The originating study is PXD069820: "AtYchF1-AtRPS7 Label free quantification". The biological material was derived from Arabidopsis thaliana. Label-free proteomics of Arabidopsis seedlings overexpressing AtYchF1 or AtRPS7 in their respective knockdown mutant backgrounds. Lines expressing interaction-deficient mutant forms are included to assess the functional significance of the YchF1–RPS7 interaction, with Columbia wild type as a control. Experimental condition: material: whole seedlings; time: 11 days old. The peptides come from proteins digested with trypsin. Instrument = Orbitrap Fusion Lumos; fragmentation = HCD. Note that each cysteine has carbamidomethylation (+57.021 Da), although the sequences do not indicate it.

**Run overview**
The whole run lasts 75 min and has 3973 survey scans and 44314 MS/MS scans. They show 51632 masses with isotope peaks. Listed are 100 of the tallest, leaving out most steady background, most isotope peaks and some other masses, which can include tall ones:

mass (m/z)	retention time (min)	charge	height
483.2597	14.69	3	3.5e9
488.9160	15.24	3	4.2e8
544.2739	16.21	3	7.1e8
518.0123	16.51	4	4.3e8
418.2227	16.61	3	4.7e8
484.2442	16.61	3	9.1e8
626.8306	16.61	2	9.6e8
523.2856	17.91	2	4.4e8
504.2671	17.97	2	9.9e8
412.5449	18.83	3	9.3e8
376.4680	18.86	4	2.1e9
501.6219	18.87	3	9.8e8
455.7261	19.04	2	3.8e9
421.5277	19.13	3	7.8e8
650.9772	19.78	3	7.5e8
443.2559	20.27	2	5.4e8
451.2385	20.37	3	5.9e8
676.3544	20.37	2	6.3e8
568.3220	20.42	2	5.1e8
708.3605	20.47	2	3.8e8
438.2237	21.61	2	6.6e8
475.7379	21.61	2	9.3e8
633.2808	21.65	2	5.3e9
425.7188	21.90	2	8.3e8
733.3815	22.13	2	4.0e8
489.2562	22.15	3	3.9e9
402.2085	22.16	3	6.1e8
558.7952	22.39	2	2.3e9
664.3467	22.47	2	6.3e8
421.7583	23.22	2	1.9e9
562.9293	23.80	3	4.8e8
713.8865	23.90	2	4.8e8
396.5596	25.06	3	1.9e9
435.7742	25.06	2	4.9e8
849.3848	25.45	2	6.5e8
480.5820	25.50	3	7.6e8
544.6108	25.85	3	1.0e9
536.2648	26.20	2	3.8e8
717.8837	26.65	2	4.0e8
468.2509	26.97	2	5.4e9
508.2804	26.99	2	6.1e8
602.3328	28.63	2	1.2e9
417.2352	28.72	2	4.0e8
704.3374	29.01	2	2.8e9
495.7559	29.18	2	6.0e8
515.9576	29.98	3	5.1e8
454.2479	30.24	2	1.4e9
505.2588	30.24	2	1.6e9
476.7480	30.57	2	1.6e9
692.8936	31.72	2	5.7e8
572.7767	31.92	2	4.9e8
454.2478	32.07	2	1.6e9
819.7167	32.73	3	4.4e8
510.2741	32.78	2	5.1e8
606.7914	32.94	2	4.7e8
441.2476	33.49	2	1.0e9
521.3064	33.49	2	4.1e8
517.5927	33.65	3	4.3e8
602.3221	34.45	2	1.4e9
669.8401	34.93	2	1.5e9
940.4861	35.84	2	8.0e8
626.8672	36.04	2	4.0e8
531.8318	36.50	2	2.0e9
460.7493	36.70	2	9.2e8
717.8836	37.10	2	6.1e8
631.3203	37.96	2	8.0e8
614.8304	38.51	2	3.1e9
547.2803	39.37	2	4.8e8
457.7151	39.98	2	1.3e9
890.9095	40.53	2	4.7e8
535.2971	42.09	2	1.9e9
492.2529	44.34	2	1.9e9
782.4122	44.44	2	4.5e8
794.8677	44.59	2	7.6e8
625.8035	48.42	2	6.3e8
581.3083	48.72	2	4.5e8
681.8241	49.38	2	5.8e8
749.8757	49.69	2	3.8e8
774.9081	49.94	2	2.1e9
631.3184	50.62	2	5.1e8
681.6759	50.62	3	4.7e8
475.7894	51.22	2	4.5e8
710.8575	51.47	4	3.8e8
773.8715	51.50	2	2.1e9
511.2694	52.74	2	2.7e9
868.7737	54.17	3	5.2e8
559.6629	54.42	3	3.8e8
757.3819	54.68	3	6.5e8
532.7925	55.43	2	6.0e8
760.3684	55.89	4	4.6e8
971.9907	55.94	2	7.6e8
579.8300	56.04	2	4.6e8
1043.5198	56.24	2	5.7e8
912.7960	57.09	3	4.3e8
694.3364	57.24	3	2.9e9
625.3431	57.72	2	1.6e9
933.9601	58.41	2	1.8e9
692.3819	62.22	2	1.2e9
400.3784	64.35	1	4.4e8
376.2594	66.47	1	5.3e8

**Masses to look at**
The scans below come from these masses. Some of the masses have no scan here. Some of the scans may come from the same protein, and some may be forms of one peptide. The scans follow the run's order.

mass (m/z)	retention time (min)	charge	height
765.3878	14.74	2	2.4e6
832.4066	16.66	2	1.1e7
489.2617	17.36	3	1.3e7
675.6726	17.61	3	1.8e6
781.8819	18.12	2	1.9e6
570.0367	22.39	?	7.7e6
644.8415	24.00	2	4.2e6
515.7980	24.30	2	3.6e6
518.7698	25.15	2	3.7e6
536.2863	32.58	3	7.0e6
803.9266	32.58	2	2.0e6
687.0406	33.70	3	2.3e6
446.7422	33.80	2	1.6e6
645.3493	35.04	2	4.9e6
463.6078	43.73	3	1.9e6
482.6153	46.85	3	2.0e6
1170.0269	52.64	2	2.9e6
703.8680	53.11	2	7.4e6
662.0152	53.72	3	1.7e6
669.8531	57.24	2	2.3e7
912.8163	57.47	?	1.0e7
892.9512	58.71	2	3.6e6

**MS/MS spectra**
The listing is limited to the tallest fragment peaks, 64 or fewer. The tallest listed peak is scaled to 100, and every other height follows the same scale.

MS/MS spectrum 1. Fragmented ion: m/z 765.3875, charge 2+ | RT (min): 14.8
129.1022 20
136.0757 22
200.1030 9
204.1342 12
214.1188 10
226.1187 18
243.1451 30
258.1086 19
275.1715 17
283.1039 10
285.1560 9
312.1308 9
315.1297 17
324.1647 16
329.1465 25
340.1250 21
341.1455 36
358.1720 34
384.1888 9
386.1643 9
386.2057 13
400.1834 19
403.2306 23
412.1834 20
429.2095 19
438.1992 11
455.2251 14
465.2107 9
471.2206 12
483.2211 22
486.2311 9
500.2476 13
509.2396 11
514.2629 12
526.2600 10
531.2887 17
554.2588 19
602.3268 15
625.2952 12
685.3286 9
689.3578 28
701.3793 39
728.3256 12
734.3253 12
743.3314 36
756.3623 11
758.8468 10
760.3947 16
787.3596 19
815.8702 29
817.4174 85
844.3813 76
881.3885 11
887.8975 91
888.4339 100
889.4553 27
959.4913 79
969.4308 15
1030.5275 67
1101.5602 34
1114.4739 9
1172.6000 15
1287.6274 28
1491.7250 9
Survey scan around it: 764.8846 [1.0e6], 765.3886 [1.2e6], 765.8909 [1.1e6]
Ranked matches:
1) AK[Carbamyl]DAAAAAGASAQQAGK: 0.90
Source protein: Stress-induced protein KIN2 (KIN2, P31169)
Annotation: [(129.1022, "y1-H2O+"), (200.1030, "int. AQ"), (204.1342, "y2+"), (214.1188, "int. AAA"), (226.1187, "b2-NH3+"), (243.1451, "b2+"), (258.1086, "int. DAA"), (275.1715, "y3+"), (285.1560, "int. AAAA"), (329.1465, "int. DAAA"), (341.1455, "b3-NH3+"), (358.1720, "b3+"), (386.2057, "y4-NH3+"), (403.2306, "y4+"), (412.1834, "b4-NH3+"), (429.2095, "b4+"), (483.2211, "b5-NH3+"), (500.2476, "b5+"), (514.2629, "y5-NH3+"), (531.2887, "y5+"), (554.2588, "b6-NH3+"), (602.3268, "y6+"), (625.2952, "b7-NH3+"), (689.3578, "y7+"), (760.3947, "y8+"), (817.4174, "y9+"), (959.4913, "y11+"), (1030.5275, "y12+"), (1101.5602, "y13+"), (1172.6000, "y14+"), (1287.6274, "y15+")]

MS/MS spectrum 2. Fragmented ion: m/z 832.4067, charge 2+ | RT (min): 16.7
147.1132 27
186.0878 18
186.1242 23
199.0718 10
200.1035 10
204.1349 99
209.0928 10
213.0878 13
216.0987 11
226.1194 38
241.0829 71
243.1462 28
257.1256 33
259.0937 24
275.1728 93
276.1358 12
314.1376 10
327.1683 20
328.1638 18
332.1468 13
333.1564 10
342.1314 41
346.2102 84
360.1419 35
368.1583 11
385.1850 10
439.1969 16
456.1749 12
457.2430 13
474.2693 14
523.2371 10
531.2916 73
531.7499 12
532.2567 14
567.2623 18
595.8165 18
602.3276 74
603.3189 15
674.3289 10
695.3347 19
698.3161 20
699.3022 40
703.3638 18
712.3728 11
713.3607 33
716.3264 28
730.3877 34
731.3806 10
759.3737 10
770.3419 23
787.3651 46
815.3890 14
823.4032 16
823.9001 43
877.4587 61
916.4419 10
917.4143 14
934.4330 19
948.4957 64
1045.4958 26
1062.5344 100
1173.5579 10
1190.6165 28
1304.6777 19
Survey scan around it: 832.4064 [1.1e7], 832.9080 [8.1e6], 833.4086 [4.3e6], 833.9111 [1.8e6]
Ranked matches:
1) [Acetyl]-SETNKNAFQAGQAAGK: 0.99
Source protein: Stress-induced protein KIN2 (KIN2, P31169)
Annotation: [(147.1132, "y1+"), (186.0878, "int. NA"), (186.1242, "y2-H2O+"), (200.1035, "int. QA"), (204.1349, "y2+"), (216.0987, "int. TN"), (241.0829, "b2-H2O+"), (243.1462, "int. NK"), (257.1256, "int. QAG"), (259.0937, "b2+"), (275.1728, "y3+"), (276.1358, "int. FQ"), (328.1638, "int. AGQA"), (332.1468, "a3+"), (333.1564, "int. NAF"), (342.1314, "b3-H2O+"), (346.2102, "y4+"), (360.1419, "b3+"), (385.1850, "int. QAGQ"), (456.1749, "b4-H2O+"), (457.2430, "y5-NH3+"), (474.2693, "y5+"), (523.2371, "b9-NH3++"), (531.2916, "y6+"), (531.7499, "b9++"), (532.2567, "b9++ M+1"), (567.2623, "b10++"), (595.8165, "y12++"), (602.3276, "y7+"), (695.3347, "b13++"), (698.3161, "b6-H2O+"), (699.3022, "b6-NH3+"), (703.3638, "y14++"), (713.3607, "y8-NH3+"), (716.3264, "b6+"), (730.3877, "y8+"), (759.3737, "y15-NH3++"), (770.3419, "b7-NH3+"), (787.3651, "b7+"), (823.4032, "p-H2O++"), (823.9001, "p-NH3++"), (877.4587, "y9+"), (917.4143, "b8-NH3+"), (934.4330, "b8+"), (948.4957, "y10+"), (1062.5344, "y11+"), (1304.6777, "y13+")]

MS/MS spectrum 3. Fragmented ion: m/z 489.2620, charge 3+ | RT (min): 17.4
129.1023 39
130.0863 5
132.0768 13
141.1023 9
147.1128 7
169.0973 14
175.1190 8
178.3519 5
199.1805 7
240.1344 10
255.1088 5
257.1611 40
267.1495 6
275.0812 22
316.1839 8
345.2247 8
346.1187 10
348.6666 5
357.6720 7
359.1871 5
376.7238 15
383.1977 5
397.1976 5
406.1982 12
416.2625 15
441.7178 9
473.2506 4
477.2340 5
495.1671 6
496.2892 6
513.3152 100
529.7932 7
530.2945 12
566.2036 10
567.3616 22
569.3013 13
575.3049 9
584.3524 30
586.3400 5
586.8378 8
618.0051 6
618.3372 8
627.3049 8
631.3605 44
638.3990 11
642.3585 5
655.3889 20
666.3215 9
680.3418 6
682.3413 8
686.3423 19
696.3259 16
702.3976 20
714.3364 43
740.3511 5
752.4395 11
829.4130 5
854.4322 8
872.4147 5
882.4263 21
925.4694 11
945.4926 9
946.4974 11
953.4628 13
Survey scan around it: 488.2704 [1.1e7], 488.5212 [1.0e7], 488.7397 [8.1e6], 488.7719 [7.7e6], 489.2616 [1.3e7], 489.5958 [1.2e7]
Ranked matches:
1) AMRPGGGSPAAPAGLR: 0.99
Source protein: ATP-dependent Clp protease proteolytic subunit-related protein 1, chloroplastic (CLPR1, Q9XJ35)
Annotation: [(141.1023, "int. PA-CO"), (169.0973, "int. PA"), (175.1190, "y1+"), (240.1344, "int. PAA"), (257.1611, "y5++"), (345.2247, "y3+"), (348.6666, "b8-H2O++"), (357.6720, "b8++"), (359.1871, "b3+"), (376.7238, "y8++"), (397.1976, "b9-H2O++"), (406.1982, "b9++"), (416.2625, "y4+"), (441.7178, "b10++"), (477.2340, "b11++"), (496.2892, "y5-NH3+"), (513.3152, "y5+"), (584.3524, "y6+"), (627.3049, "b7+"), (655.3889, "y7+"), (686.3423, "a8+"), (696.3259, "b8-H2O+"), (714.3364, "b8+"), (752.4395, "y8+"), (854.4322, "a10+"), (882.4263, "b10+"), (925.4694, "a11+"), (953.4628, "b11+")]

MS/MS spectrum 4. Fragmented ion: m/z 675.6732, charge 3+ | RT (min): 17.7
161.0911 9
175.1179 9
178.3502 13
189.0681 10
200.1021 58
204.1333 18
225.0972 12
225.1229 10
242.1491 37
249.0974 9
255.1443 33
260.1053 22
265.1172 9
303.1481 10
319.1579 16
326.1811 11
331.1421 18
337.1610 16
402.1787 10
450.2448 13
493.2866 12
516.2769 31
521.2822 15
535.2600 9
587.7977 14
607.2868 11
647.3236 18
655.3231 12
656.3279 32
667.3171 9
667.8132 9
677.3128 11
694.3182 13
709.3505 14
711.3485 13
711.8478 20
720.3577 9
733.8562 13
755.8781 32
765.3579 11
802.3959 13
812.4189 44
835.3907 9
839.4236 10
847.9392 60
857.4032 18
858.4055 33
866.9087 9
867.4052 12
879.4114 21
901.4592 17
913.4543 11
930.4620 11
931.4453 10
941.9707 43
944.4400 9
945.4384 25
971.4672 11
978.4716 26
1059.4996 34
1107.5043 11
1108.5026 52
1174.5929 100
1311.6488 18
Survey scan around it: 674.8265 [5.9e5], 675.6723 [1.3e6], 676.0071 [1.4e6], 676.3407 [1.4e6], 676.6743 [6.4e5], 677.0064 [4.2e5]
Ranked matches:
1) AAGMALAQHPVVNASCKDGK: 0.99
Source protein: Dihydrolipoyllysine-residue acetyltransferase component 4 of pyruvate dehydrogenase complex, chloroplastic (LTA2, Q9SQI8)
Annotation: [(189.0681, "int. GM"), (200.1021, "b3+"), (204.1333, "y2+"), (260.1053, "int. AGM"), (303.1481, "a4+"), (319.1579, "y3+"), (331.1421, "b4+"), (337.1610, "int. AQH"), (402.1787, "b5+"), (450.2448, "int. LAQH"), (587.7977, "y11++"), (607.2868, "y5+"), (647.3236, "y12-H2O++"), (656.3279, "y12++"), (694.3182, "y6+"), (711.3485, "y13-H2O++"), (711.8478, "y13-NH3++"), (720.3577, "y13++"), (755.8781, "y14++"), (765.3579, "y7+"), (812.4189, "y15++"), (839.4236, "y16-NH3++"), (847.9392, "y16++"), (879.4114, "y8+"), (913.4543, "y17++"), (930.4620, "b10-H2O+"), (931.4453, "b10-NH3+"), (941.9707, "y18++"), (978.4716, "y9+"), (1174.5929, "y11+"), (1311.6488, "y12+")]

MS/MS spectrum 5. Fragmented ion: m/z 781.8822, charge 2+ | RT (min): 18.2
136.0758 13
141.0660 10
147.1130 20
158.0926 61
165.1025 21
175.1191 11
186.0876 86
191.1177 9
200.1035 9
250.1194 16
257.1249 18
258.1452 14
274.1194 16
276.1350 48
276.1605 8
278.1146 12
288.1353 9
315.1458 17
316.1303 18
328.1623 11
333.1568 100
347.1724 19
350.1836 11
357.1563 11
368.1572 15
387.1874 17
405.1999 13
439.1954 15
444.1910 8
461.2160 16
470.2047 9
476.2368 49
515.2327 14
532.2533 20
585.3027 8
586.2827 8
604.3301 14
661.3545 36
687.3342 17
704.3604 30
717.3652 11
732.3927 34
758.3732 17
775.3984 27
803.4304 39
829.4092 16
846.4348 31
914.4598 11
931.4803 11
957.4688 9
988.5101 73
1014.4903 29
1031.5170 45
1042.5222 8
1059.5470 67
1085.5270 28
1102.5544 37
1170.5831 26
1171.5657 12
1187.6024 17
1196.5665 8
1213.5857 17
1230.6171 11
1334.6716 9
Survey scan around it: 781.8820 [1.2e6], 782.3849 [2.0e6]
Ranked matches: unknown

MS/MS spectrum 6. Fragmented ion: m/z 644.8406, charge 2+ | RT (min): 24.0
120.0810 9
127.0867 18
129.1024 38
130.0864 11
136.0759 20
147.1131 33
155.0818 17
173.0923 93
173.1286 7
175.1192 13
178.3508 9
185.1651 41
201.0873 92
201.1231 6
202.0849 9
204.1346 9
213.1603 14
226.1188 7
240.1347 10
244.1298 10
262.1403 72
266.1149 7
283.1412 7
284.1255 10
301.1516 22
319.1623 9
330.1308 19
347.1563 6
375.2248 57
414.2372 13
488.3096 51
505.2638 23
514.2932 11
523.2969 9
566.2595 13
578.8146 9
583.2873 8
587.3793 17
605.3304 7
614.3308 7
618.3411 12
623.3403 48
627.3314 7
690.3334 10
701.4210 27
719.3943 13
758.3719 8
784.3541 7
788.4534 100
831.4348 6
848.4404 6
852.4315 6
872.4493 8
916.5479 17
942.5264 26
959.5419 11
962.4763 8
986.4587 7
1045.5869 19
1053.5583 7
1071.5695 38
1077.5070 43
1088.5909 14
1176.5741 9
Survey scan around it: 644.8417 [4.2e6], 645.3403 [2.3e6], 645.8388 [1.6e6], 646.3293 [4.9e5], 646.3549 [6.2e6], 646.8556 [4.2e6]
Ranked matches:
1) AEEK[Carbamyl]SNVLLDK: 0.90
Source protein: Stress-induced protein KIN2 (KIN2, P31169) (or a close relative)
Annotation: [(129.1024, "y1-H2O+"), (130.0864, "y1-NH3+"), (147.1131, "y1+"), (173.0923, "a2+"), (185.1651, "int. VL-CO"), (201.0873, "b2+"), (202.0849, "int. SN"), (213.1603, "int. VL"), (244.1298, "y2-H2O+"), (262.1403, "y2+"), (283.1412, "int. EK[Carbamyl]-H2O"), (301.1516, "int. EK[Carbamyl]"), (330.1308, "b3+"), (375.2248, "y3+"), (414.2372, "int. SNVL"), (488.3096, "y4+"), (587.3793, "y5+"), (701.4210, "y6+"), (784.3541, "b7-NH3+"), (788.4534, "y7+"), (942.5264, "y8-NH3+"), (1071.5695, "y9-NH3+"), (1088.5909, "y9+")]

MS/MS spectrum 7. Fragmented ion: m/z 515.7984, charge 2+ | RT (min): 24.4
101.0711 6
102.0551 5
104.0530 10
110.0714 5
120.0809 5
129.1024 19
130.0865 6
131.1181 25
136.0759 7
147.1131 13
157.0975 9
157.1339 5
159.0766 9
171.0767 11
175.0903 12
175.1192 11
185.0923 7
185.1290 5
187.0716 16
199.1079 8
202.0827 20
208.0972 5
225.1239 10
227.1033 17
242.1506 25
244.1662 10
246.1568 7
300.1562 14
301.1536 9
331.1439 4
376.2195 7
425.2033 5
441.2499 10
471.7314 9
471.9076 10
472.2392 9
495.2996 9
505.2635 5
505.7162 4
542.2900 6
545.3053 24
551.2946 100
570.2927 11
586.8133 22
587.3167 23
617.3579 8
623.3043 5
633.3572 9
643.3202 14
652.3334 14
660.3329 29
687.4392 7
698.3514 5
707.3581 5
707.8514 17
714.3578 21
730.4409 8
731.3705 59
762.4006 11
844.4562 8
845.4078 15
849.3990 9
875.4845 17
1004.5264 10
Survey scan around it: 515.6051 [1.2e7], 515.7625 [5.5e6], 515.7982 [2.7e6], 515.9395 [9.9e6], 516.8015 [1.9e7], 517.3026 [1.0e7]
Ranked matches:
1) SNVLLDK[Carbamyl]AK: 0.40
Source protein: Stress-induced protein KIN2 (KIN2, P31169) (or a close relative), if the peptide is right
Annotation: [(129.1024, "y1-H2O+"), (130.0865, "y1-NH3+"), (147.1131, "y1+"), (202.0827, "b2+"), (301.1536, "b3+"), (617.3579, "y5+"), (730.4409, "y6+")]

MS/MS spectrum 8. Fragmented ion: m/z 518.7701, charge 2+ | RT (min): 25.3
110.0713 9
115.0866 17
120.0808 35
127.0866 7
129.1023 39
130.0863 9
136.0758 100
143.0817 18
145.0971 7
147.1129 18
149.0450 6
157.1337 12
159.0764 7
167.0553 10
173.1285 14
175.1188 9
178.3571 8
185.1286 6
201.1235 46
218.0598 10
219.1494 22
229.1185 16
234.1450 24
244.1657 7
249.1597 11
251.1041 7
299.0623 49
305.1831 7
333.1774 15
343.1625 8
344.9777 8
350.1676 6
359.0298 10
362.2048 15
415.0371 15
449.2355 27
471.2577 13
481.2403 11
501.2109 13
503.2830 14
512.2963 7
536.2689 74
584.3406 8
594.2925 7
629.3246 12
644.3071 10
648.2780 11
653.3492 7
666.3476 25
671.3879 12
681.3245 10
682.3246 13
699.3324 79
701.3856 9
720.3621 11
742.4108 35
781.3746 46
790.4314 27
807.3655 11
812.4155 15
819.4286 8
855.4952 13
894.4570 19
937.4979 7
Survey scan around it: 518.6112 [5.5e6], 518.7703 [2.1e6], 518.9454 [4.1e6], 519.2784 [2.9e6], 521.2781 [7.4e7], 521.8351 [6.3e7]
Ranked matches:
1) AAIDYGIADK: 0.99
Source protein: ATP-dependent Clp protease proteolytic subunit-related protein 1, chloroplastic (CLPR1, Q9XJ35)
Annotation: [(115.0866, "a2+"), (129.1023, "y1-H2O+"), (130.0863, "y1-NH3+"), (136.0758, "Y immonium"), (143.0817, "b2+"), (147.1129, "y1+"), (333.1774, "y3+"), (503.2830, "y5+"), (666.3476, "y6+"), (781.3746, "y7+"), (894.4570, "y8+")]

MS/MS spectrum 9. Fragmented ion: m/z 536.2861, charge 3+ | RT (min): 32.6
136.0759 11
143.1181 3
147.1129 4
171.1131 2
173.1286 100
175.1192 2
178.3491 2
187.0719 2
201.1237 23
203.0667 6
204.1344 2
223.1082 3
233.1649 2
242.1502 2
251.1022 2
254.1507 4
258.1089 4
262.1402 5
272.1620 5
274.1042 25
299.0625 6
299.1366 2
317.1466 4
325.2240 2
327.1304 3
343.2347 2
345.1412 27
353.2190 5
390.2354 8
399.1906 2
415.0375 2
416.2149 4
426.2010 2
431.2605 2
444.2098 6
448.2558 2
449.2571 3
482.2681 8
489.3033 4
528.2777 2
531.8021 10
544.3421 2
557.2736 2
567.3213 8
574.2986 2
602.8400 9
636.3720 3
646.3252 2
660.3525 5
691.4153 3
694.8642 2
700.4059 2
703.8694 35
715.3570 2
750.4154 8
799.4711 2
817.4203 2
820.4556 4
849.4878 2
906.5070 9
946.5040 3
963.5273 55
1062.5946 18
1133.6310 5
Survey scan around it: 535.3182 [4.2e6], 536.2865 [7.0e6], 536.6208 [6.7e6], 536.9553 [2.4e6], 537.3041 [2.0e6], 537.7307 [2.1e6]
Ranked matches:
1) SISDAAVGGVNFVKDK: 0.99
Source protein: Stress-induced protein KIN2 (KIN2, P31169)
Annotation: [(143.1181, "int. AV-CO"), (147.1129, "y1+"), (171.1131, "int. AV"), (173.1286, "a2+"), (187.0719, "int. DA"), (201.1237, "b2+"), (203.0667, "int. SD"), (242.1502, "int. AAV"), (258.1089, "int. DAA"), (262.1402, "y2+"), (274.1042, "int. SDA"), (345.1412, "int. SDAA"), (390.2354, "y3+"), (482.2681, "y9++"), (489.3033, "y4+"), (531.8021, "y10++"), (567.3213, "y11++"), (602.8400, "y12++"), (636.3720, "y5+"), (660.3525, "y13++"), (694.8642, "y14-H2O++"), (703.8694, "y14++"), (750.4154, "y6+"), (849.4878, "y7+"), (906.5070, "y8+"), (946.5040, "y9-NH3+"), (963.5273, "y9+"), (1062.5946, "y10+"), (1133.6310, "y11+")]
Looks chimeric with: YSEFLNAVK/2 at m/z 535.78, with b2+ 251.1022, y4+ 431.2605, y5+ 544.3421, y6+ 691.4153, y7+ 820.4556

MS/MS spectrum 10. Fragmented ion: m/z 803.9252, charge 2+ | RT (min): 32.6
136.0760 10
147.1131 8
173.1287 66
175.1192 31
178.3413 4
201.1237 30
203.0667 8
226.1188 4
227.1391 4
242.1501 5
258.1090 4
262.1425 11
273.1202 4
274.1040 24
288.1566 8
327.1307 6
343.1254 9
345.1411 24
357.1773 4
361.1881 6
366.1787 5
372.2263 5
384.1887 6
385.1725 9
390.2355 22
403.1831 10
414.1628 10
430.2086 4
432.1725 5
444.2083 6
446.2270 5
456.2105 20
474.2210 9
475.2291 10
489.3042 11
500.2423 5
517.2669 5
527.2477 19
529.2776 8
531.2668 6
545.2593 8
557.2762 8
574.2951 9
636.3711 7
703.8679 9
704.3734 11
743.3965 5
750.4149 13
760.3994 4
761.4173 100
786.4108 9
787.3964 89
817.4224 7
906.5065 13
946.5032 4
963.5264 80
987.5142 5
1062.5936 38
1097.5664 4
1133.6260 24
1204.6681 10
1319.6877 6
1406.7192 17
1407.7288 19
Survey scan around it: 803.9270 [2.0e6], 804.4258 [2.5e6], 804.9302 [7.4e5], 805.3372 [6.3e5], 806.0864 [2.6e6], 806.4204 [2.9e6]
The same neutral mass as scan 9, in a different charge state and at about the same time. Recurring here: scan 9's y4+, y5+, y6+, y8+, y9+, y10+, y11+ and y14++.
Ranked matches:
1) SISDAAVGGVNFVKDK: 0.99
Source protein: Stress-induced protein KIN2 (KIN2, P31169)
Annotation: [(147.1131, "y1+"), (173.1287, "a2+"), (201.1237, "b2+"), (203.0667, "int. SD"), (242.1501, "int. AAV"), (258.1090, "int. DAA"), (262.1425, "y2+"), (274.1040, "int. SDA"), (288.1566, "b3+"), (345.1411, "int. SDAA"), (357.1773, "int. DAAV"), (361.1881, "int. VNF"), (372.2263, "y3-H2O+"), (385.1725, "b4-H2O+"), (390.2355, "y3+"), (403.1831, "b4+"), (446.2270, "a5+"), (456.2105, "b5-H2O+"), (474.2210, "b5+"), (489.3042, "y4+"), (527.2477, "b6-H2O+"), (545.2593, "b6+"), (636.3711, "y5+"), (703.8679, "y14++"), (704.3734, "y14++ M+1"), (750.4149, "y6+"), (906.5065, "y8+"), (946.5032, "y9-NH3+"), (963.5264, "y9+"), (1062.5936, "y10+"), (1133.6260, "y11+"), (1204.6681, "y12+"), (1319.6877, "y13+"), (1406.7192, "y14+"), (1407.7288, "y14+ M+1")]

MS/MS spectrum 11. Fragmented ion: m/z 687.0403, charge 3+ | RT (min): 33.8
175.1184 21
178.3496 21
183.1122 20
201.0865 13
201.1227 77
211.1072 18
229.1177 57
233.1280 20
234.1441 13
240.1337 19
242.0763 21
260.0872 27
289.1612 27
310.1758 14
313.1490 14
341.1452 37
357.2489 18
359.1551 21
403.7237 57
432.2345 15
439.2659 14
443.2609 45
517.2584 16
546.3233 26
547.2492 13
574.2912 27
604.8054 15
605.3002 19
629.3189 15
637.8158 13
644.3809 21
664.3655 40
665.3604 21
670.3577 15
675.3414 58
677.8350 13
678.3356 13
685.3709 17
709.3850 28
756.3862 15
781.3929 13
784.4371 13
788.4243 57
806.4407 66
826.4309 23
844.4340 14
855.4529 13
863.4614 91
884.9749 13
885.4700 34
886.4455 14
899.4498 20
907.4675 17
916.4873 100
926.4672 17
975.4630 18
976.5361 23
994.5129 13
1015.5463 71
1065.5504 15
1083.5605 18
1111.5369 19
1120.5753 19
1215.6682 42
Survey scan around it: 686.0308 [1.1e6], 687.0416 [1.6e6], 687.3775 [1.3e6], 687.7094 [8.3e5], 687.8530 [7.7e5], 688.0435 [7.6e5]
Ranked matches:
1) EVVSTEKAPAALGPYSQAIK: 0.90
Source protein: Reactive Intermediate Deaminase A, chloroplastic (RIDA, Q94JQ4)
Annotation: [(201.1227, "a2+"), (211.1072, "b2-H2O+"), (229.1177, "b2+"), (240.1337, "int. APA"), (310.1758, "b3-H2O+"), (403.7237, "y7++"), (432.2345, "y8++"), (546.3233, "y5+"), (547.2492, "int. PYSQA"), (709.3850, "y6+"), (788.4243, "y7-H2O+"), (806.4407, "y7+"), (826.4309, "b8-H2O+"), (844.4340, "b8+"), (863.4614, "y8+"), (976.5361, "y9+"), (994.5129, "b10-H2O+"), (1065.5504, "b11-H2O+"), (1083.5605, "b11+"), (1215.6682, "y12+")]

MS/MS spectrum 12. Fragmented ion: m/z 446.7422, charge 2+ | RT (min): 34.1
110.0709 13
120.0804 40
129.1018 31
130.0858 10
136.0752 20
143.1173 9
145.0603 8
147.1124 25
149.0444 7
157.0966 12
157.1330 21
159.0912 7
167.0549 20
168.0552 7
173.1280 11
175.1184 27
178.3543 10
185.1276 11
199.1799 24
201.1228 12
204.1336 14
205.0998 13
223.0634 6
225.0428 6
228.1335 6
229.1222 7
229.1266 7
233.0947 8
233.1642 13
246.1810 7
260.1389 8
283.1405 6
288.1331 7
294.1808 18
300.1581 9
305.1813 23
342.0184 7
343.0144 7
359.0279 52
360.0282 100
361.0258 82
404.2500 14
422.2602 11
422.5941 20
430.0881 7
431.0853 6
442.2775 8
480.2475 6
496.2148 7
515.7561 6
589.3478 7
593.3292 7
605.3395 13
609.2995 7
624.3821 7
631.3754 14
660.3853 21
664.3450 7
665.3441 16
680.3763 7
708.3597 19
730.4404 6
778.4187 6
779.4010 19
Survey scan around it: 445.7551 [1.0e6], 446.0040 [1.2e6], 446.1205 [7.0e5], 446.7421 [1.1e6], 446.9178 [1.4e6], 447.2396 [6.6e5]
Ranked matches:
1) LADLADFK: 0.99
Source protein: Reactive Intermediate Deaminase A, chloroplastic (RIDA, Q94JQ4)
Annotation: [(120.0804, "F immonium"), (129.1018, "y1-H2O+"), (130.0858, "y1-NH3+"), (147.1124, "y1+"), (157.1330, "a2+"), (185.1276, "b2+"), (294.1808, "y2+"), (300.1581, "b3+"), (480.2475, "y4+"), (593.3292, "y5+"), (708.3597, "y6+"), (779.4010, "y7+")]

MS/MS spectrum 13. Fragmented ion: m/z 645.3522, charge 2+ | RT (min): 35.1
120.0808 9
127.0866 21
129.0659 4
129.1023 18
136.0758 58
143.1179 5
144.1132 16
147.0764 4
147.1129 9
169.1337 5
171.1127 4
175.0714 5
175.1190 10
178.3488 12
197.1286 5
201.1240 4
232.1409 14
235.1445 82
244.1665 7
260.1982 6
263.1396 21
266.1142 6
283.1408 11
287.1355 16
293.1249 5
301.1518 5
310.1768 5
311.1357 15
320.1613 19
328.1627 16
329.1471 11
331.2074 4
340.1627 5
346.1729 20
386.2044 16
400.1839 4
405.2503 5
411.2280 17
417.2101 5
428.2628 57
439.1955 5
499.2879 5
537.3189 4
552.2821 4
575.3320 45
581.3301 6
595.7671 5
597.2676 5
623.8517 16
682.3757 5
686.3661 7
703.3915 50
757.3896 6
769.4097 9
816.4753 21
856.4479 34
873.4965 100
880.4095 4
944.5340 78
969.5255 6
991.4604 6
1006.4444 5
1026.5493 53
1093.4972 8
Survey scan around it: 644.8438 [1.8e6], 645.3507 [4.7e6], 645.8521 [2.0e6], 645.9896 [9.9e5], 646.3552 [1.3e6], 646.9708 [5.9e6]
Ranked matches:
1) SSK[Carbamyl]AGLQFPVGR: 0.80
2) [Carbamyl]-SSKAGLQFPVGR: 0.05
The fragments leave the site open.
Source protein: Histone H2A.6 (RAT5, Q9LD28) (or a close relative)
Annotation for the first candidate: [(120.0808, "F immonium"), (129.0659, "int. AG"), (143.1179, "int. GL-CO"), (147.0764, "a2+"), (169.1337, "int. PV-CO"), (171.1127, "int. GL"), (175.0714, "b2+"), (175.1190, "y1+"), (197.1286, "int. PV"), (232.1409, "y2+"), (328.1627, "b3-H2O+"), (329.1471, "b3-NH3+"), (331.2074, "y3+"), (346.1729, "b3+"), (400.1839, "b4-NH3+"), (417.2101, "b4+"), (428.2628, "y4+"), (575.3320, "y5+"), (686.3661, "y6-NH3+"), (703.3915, "y6+"), (816.4753, "y7+"), (873.4965, "y8+"), (944.5340, "y9+")]

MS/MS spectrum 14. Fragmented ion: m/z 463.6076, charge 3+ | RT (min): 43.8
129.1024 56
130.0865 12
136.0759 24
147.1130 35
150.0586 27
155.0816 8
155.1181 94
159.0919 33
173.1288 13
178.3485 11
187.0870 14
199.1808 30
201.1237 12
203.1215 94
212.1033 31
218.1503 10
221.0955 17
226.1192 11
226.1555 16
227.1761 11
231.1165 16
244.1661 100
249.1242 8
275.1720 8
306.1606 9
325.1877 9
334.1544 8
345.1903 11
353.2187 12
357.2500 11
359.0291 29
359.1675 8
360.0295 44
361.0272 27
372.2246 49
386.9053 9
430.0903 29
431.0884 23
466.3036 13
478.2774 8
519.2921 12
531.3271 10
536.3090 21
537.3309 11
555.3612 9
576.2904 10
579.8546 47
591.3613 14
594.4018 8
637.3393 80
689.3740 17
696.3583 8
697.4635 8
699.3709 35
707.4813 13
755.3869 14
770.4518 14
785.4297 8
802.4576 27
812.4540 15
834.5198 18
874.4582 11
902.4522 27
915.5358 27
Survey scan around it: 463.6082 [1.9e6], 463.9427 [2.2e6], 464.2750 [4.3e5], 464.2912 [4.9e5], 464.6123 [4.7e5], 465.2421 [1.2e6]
Ranked matches:
1) VMPNIHNLLLPK: 0.99
Source protein: Histone H2A.6 (RAT5, Q9LD28) (or a close relative)
Annotation: [(129.1024, "y1-H2O+"), (130.0865, "y1-NH3+"), (147.1130, "y1+"), (203.1215, "a2+"), (226.1555, "y2-H2O+"), (231.1165, "b2+"), (244.1661, "y2+"), (325.1877, "int. PNI"), (357.2500, "y3+"), (386.9053, "y10+++"), (478.2774, "int. IHNL"), (531.3271, "y9++"), (576.2904, "int. PNIHN"), (579.8546, "y10++"), (689.3740, "int. PNIHNL"), (697.4635, "y6+"), (834.5198, "y7+"), (902.4522, "b8-NH3+")]

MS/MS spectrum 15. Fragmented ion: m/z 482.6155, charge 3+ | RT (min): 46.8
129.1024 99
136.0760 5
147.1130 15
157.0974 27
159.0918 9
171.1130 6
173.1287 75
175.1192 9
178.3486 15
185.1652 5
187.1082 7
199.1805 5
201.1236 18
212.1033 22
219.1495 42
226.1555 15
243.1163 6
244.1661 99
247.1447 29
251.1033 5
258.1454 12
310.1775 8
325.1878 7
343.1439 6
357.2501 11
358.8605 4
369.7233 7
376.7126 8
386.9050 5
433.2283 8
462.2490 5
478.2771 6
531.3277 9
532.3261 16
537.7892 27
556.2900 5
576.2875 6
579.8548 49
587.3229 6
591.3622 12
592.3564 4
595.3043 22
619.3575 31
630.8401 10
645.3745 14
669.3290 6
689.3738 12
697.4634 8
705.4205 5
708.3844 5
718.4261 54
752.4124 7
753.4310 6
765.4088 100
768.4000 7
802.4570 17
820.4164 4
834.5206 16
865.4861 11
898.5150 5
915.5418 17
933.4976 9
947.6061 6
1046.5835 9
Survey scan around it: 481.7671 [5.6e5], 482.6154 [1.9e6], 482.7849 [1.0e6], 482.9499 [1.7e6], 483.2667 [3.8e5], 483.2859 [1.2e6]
Compared with scan 14, the neutral mass is about 57.02 Da heavier. Recurring here: scan 14's y1+, y2+, y3+, y6+, y7+, y9++, y10++ and y10+++.
Ranked matches:
1) GVMPNIHNLLLPK: 0.99
Source protein: Histone H2A.6 (RAT5, Q9LD28) (or a close relative)
Annotation: [(129.1024, "a2+"), (147.1130, "y1+"), (157.0974, "b2+"), (226.1555, "y2-H2O+"), (244.1661, "y2+"), (325.1878, "int. PNI"), (343.1439, "int. MPN"), (357.2501, "y3+"), (386.9050, "y10+++"), (462.2490, "int. PNIH"), (478.2771, "int. IHNL"), (531.3277, "y9++"), (576.2875, "int. PNIHN"), (579.8548, "y10++"), (645.3745, "y11++"), (689.3738, "int. PNIHNL"), (697.4634, "y6+"), (834.5206, "y7+"), (947.6061, "y8+")]

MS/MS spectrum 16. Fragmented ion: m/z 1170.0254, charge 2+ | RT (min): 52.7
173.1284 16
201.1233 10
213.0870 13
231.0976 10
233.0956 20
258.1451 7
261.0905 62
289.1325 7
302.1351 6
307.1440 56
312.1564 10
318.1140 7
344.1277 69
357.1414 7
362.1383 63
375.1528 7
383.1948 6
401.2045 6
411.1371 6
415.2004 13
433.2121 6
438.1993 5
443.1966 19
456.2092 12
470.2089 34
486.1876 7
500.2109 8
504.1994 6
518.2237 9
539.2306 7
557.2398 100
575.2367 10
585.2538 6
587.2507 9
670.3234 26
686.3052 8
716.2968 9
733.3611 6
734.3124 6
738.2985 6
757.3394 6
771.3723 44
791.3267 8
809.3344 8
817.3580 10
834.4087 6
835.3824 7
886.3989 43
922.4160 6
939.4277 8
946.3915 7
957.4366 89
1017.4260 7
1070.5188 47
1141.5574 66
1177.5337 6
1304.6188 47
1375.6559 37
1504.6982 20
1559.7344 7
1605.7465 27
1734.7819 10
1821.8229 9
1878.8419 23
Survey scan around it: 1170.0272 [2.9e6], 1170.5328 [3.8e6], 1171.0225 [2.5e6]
Ranked matches:
1) METVGSETEAYAIADTISYCK: 0.99
Source protein: ATP-dependent Clp protease proteolytic subunit-related protein 1, chloroplastic (CLPR1, Q9XJ35)
Annotation: [(173.1284, "int. TV-CO"), (201.1233, "int. TV"), (213.0870, "int. ET-H2O"), (231.0976, "int. ET"), (233.0956, "a2+"), (258.1451, "int. TVG"), (261.0905, "b2+"), (289.1325, "y2-H2O+"), (302.1351, "int. TEA"), (307.1440, "y2+"), (344.1277, "b3-H2O+"), (362.1383, "b3+"), (375.1528, "int. GSET"), (401.2045, "int. IADT"), (443.1966, "b4-H2O+"), (470.2089, "y3+"), (518.2237, "b5+"), (539.2306, "y4-H2O+"), (557.2398, "y4+"), (587.2507, "b6-H2O+"), (670.3234, "y5+"), (716.2968, "b7-H2O+"), (771.3723, "y6+"), (886.3989, "y7+"), (939.4277, "y8-H2O+"), (946.3915, "b9-H2O+"), (957.4366, "y8+"), (1017.4260, "b10-H2O+"), (1070.5188, "y9+"), (1141.5574, "y10+"), (1304.6188, "y11+"), (1375.6559, "y12+"), (1504.6982, "y13+"), (1605.7465, "y14+"), (1734.7819, "y15+"), (1821.8229, "y16+"), (1878.8419, "y17+")]

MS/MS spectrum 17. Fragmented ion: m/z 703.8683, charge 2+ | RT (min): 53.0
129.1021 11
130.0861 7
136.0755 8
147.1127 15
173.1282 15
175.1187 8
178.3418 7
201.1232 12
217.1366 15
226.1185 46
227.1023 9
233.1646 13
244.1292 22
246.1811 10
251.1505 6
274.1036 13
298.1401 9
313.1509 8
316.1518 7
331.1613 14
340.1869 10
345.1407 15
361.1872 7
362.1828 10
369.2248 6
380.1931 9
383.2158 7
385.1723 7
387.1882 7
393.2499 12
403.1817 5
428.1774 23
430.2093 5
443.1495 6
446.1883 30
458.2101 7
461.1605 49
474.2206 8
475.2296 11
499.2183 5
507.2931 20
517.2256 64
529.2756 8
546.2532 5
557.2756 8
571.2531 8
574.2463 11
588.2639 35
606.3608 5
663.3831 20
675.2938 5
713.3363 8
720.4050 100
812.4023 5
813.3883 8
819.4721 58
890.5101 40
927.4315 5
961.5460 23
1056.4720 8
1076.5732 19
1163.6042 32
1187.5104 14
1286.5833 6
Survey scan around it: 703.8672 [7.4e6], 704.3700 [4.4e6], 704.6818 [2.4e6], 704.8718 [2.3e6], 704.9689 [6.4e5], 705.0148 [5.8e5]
Ranked matches:
1) [Carbamyl]-SISDAAVGGVNFVK: 0.90
Source protein: Stress-induced protein KIN2 (KIN2, P31169)
Annotation: [(129.1021, "y1-H2O+"), (130.0861, "y1-NH3+"), (147.1127, "y1+"), (173.1282, "int. IS-CO"), (201.1232, "int. IS"), (226.1185, "b2-H2O+"), (244.1292, "b2+"), (246.1811, "y2+"), (274.1036, "int. SDA"), (298.1401, "int. ISD-H2O"), (313.1509, "b3-H2O+"), (316.1518, "int. ISD"), (331.1613, "b3+"), (345.1407, "int. SDAA"), (361.1872, "int. VNF"), (387.1882, "int. ISDA"), (393.2499, "y3+"), (428.1774, "b4-H2O+"), (446.1883, "b4+"), (499.2183, "b5-H2O+"), (507.2931, "y4+"), (517.2256, "b5+"), (588.2639, "b6+"), (606.3608, "y5+"), (663.3831, "y6+"), (720.4050, "y7+"), (819.4721, "y8+"), (890.5101, "y9+"), (961.5460, "y10+"), (1076.5732, "y11+"), (1163.6042, "y12+")]

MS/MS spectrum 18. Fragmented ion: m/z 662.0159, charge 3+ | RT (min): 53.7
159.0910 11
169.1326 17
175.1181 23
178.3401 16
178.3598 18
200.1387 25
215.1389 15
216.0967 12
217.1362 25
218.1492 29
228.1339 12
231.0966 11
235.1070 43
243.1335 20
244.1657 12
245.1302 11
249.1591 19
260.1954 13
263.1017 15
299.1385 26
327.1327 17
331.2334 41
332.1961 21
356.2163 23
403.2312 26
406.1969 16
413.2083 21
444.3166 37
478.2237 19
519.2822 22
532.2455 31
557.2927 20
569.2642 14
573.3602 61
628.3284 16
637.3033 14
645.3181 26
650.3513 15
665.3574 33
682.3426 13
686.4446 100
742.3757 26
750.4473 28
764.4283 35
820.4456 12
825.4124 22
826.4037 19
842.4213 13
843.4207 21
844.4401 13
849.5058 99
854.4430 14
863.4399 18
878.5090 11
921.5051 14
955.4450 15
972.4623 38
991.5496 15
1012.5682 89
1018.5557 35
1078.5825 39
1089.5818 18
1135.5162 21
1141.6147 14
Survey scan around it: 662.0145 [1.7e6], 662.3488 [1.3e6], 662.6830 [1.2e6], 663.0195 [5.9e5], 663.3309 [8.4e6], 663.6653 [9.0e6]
Ranked matches:
1) AKELDANTEYYIELLAK: 0.99
Source protein: ATP-dependent Clp protease proteolytic subunit-related protein 1, chloroplastic (CLPR1, Q9XJ35)
Annotation: [(200.1387, "b2+"), (215.1389, "int. EL-CO"), (216.0967, "int. NT"), (218.1492, "y2+"), (231.0966, "int. TE"), (243.1335, "int. EL"), (299.1385, "int. YY-CO"), (327.1327, "int. YY"), (331.2334, "y3+"), (356.2163, "int. IEL"), (406.1969, "int. YIE"), (413.2083, "b8-H2O++"), (444.3166, "y4+"), (478.2237, "b9-NH3++"), (519.2822, "int. YIEL"), (557.2927, "b5+"), (573.3602, "y5+"), (628.3284, "b6+"), (686.4446, "y6+"), (742.3757, "b7+"), (825.4124, "b8-H2O+"), (843.4207, "b8+"), (849.5058, "y7+"), (972.4623, "b9+"), (1012.5682, "y8+"), (1135.5162, "b10+"), (1141.6147, "y9+")]

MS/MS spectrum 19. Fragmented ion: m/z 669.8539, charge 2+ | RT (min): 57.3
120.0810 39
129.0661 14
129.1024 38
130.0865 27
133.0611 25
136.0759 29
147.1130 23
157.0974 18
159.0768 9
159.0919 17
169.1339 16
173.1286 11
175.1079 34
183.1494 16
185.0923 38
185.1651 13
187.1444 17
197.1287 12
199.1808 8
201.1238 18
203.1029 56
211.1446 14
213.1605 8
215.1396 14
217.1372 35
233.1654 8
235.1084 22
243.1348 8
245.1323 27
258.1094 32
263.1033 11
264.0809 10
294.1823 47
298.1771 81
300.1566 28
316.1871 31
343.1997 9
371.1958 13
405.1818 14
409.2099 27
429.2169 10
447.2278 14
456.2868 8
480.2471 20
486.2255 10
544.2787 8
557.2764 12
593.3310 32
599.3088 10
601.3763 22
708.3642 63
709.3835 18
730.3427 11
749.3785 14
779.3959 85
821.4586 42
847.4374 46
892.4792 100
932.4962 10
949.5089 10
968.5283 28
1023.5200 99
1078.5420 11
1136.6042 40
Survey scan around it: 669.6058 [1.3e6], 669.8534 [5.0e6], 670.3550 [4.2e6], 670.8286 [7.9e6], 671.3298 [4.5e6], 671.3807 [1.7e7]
Relative to scan 12, the neutral mass is about 446.22 Da heavier. Recurring here: that scan's y1+, y2+, y4+, y5+, y6+ and y7+.
Ranked matches:
1) TTIMLADLADFK: 0.99
Source protein: Reactive Intermediate Deaminase A, chloroplastic (RIDA, Q94JQ4)
Annotation: [(120.0810, "F immonium"), (129.1024, "y1-H2O+"), (130.0865, "y1-NH3+"), (147.1130, "y1+"), (175.1079, "a2+"), (185.0923, "b2-H2O+"), (187.1444, "int. TI-CO"), (197.1287, "int. TI-H2O"), (203.1029, "b2+"), (215.1396, "int. TI"), (217.1372, "int. IM-CO"), (235.1084, "int. DF-CO"), (245.1323, "int. IM"), (263.1033, "int. DF"), (294.1823, "y2+"), (298.1771, "b3-H2O+"), (300.1566, "int. LAD"), (316.1871, "b3+"), (371.1958, "int. ADLA"), (409.2099, "y3+"), (429.2169, "b4-H2O+"), (447.2278, "b4+"), (480.2471, "y4+"), (593.3310, "y5+"), (708.3642, "y6+"), (779.3959, "y7+"), (892.4792, "y8+"), (1023.5200, "y9+"), (1136.6042, "y10+")]

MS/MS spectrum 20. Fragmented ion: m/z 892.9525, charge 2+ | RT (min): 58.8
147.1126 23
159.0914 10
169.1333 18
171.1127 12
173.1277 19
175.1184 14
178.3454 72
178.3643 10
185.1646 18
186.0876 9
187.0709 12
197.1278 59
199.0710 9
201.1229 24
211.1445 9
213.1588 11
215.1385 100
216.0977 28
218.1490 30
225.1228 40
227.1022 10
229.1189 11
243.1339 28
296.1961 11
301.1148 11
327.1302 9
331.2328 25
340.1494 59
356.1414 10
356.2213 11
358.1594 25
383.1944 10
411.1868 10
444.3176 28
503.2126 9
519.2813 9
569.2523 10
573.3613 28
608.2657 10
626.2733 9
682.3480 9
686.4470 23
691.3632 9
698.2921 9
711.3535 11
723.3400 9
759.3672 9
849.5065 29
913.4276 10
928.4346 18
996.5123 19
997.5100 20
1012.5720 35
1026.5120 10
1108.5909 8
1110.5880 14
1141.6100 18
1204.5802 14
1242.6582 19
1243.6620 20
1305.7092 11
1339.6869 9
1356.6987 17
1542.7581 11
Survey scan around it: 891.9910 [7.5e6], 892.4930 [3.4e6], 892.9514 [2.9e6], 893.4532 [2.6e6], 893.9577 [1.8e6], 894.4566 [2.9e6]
Against scan 18, this peptide measures about 199.14 Da lighter. Recurring here: scan 18's y2+, y3+, y4+, y5+, y6+, y7+, y8+ and y9+. Moved by the same mass: scan 18's b5+ to 358.1594 (b3+ here).
Ranked matches:
1) ELDANTEYYIELLAK: 0.99
Source protein: ATP-dependent Clp protease proteolytic subunit-related protein 1, chloroplastic (CLPR1, Q9XJ35)
Annotation: [(147.1126, "y1+"), (186.0876, "int. AN"), (187.0709, "int. DA"), (201.1229, "y2-NH3+"), (215.1385, "a2+"), (216.0977, "int. NT"), (218.1490, "y2+"), (225.1228, "b2-H2O+"), (229.1189, "int. LD"), (243.1339, "b2+"), (301.1148, "int. DAN"), (331.2328, "y3+"), (340.1494, "b3-H2O+"), (358.1594, "b3+"), (411.1868, "b4-H2O+"), (444.3176, "y4+"), (519.2813, "int. YIEL"), (573.3613, "y5+"), (626.2733, "b6-H2O+"), (686.4470, "y6+"), (849.5065, "y7+"), (1012.5720, "y8+"), (1141.6100, "y9+"), (1242.6582, "y10+"), (1243.6620, "y10+ M+1"), (1339.6869, "y11-NH3+"), (1356.6987, "y11+"), (1542.7581, "y13+")]

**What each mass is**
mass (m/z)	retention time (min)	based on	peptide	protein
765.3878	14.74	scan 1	AK[Carbamyl]DAAAAAGASAQQAGK	KIN2
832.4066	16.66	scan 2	[Acetyl]-SETNKNAFQAGQAAGK	KIN2
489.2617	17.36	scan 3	AMRPGGGSPAAPAGLR	CLPR1
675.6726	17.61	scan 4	AAGMALAQHPVVNASCKDGK	LTA2
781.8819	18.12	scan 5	unknown	-
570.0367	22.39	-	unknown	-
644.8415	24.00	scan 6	AEEK[Carbamyl]SNVLLDK	KIN2 (or a close relative)
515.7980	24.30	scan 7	SNVLLDK[Carbamyl]AK (only a guess)	KIN2 (or a close relative), if the peptide is right
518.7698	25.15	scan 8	AAIDYGIADK	CLPR1
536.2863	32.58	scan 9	SISDAAVGGVNFVKDK	KIN2
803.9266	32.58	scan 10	SISDAAVGGVNFVKDK	KIN2
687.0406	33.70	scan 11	EVVSTEKAPAALGPYSQAIK	RIDA
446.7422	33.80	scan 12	LADLADFK	RIDA
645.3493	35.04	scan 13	SSK[Carbamyl]AGLQFPVGR (site uncertain)	RAT5 (or a close relative)
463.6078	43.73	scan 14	VMPNIHNLLLPK	RAT5 (or a close relative)
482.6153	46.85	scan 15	GVMPNIHNLLLPK	RAT5 (or a close relative)
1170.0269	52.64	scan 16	METVGSETEAYAIADTISYCK	CLPR1
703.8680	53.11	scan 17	[Carbamyl]-SISDAAVGGVNFVK	KIN2
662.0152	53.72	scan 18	AKELDANTEYYIELLAK	CLPR1
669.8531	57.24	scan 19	TTIMLADLADFK	RIDA
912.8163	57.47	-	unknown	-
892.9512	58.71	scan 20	ELDANTEYYIELLAK	CLPR1

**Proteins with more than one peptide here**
- Scans 1, 2, 6, 9, 10 and 17: 5 peptides of Stress-induced protein KIN2 (KIN2, P31169). These scans cover residues 2-61 of its 66 residues. 1 of the peptides could also come from a close relative. Scan 7 may belong here too.
- Scans 3, 8, 16, 18 and 20: 5 peptides of ATP-dependent Clp protease proteolytic subunit-related protein 1, chloroplastic (CLPR1, Q9XJ35). These scans cover residues 226-246, 302-318, 341-350 and 372-387 of its 387 residues.
- Scans 11, 12 and 19: 3 peptides of Reactive Intermediate Deaminase A, chloroplastic (RIDA, Q94JQ4). These scans cover residues 65-84 and 137-148 of its 187 residues.
- Scans 13, 14 and 15: 3 peptides of Histone H2A.6 (RAT5, Q9LD28). These scans cover residues 20-31 and 108-120 of its 130 residues. Each could also come from a close relative.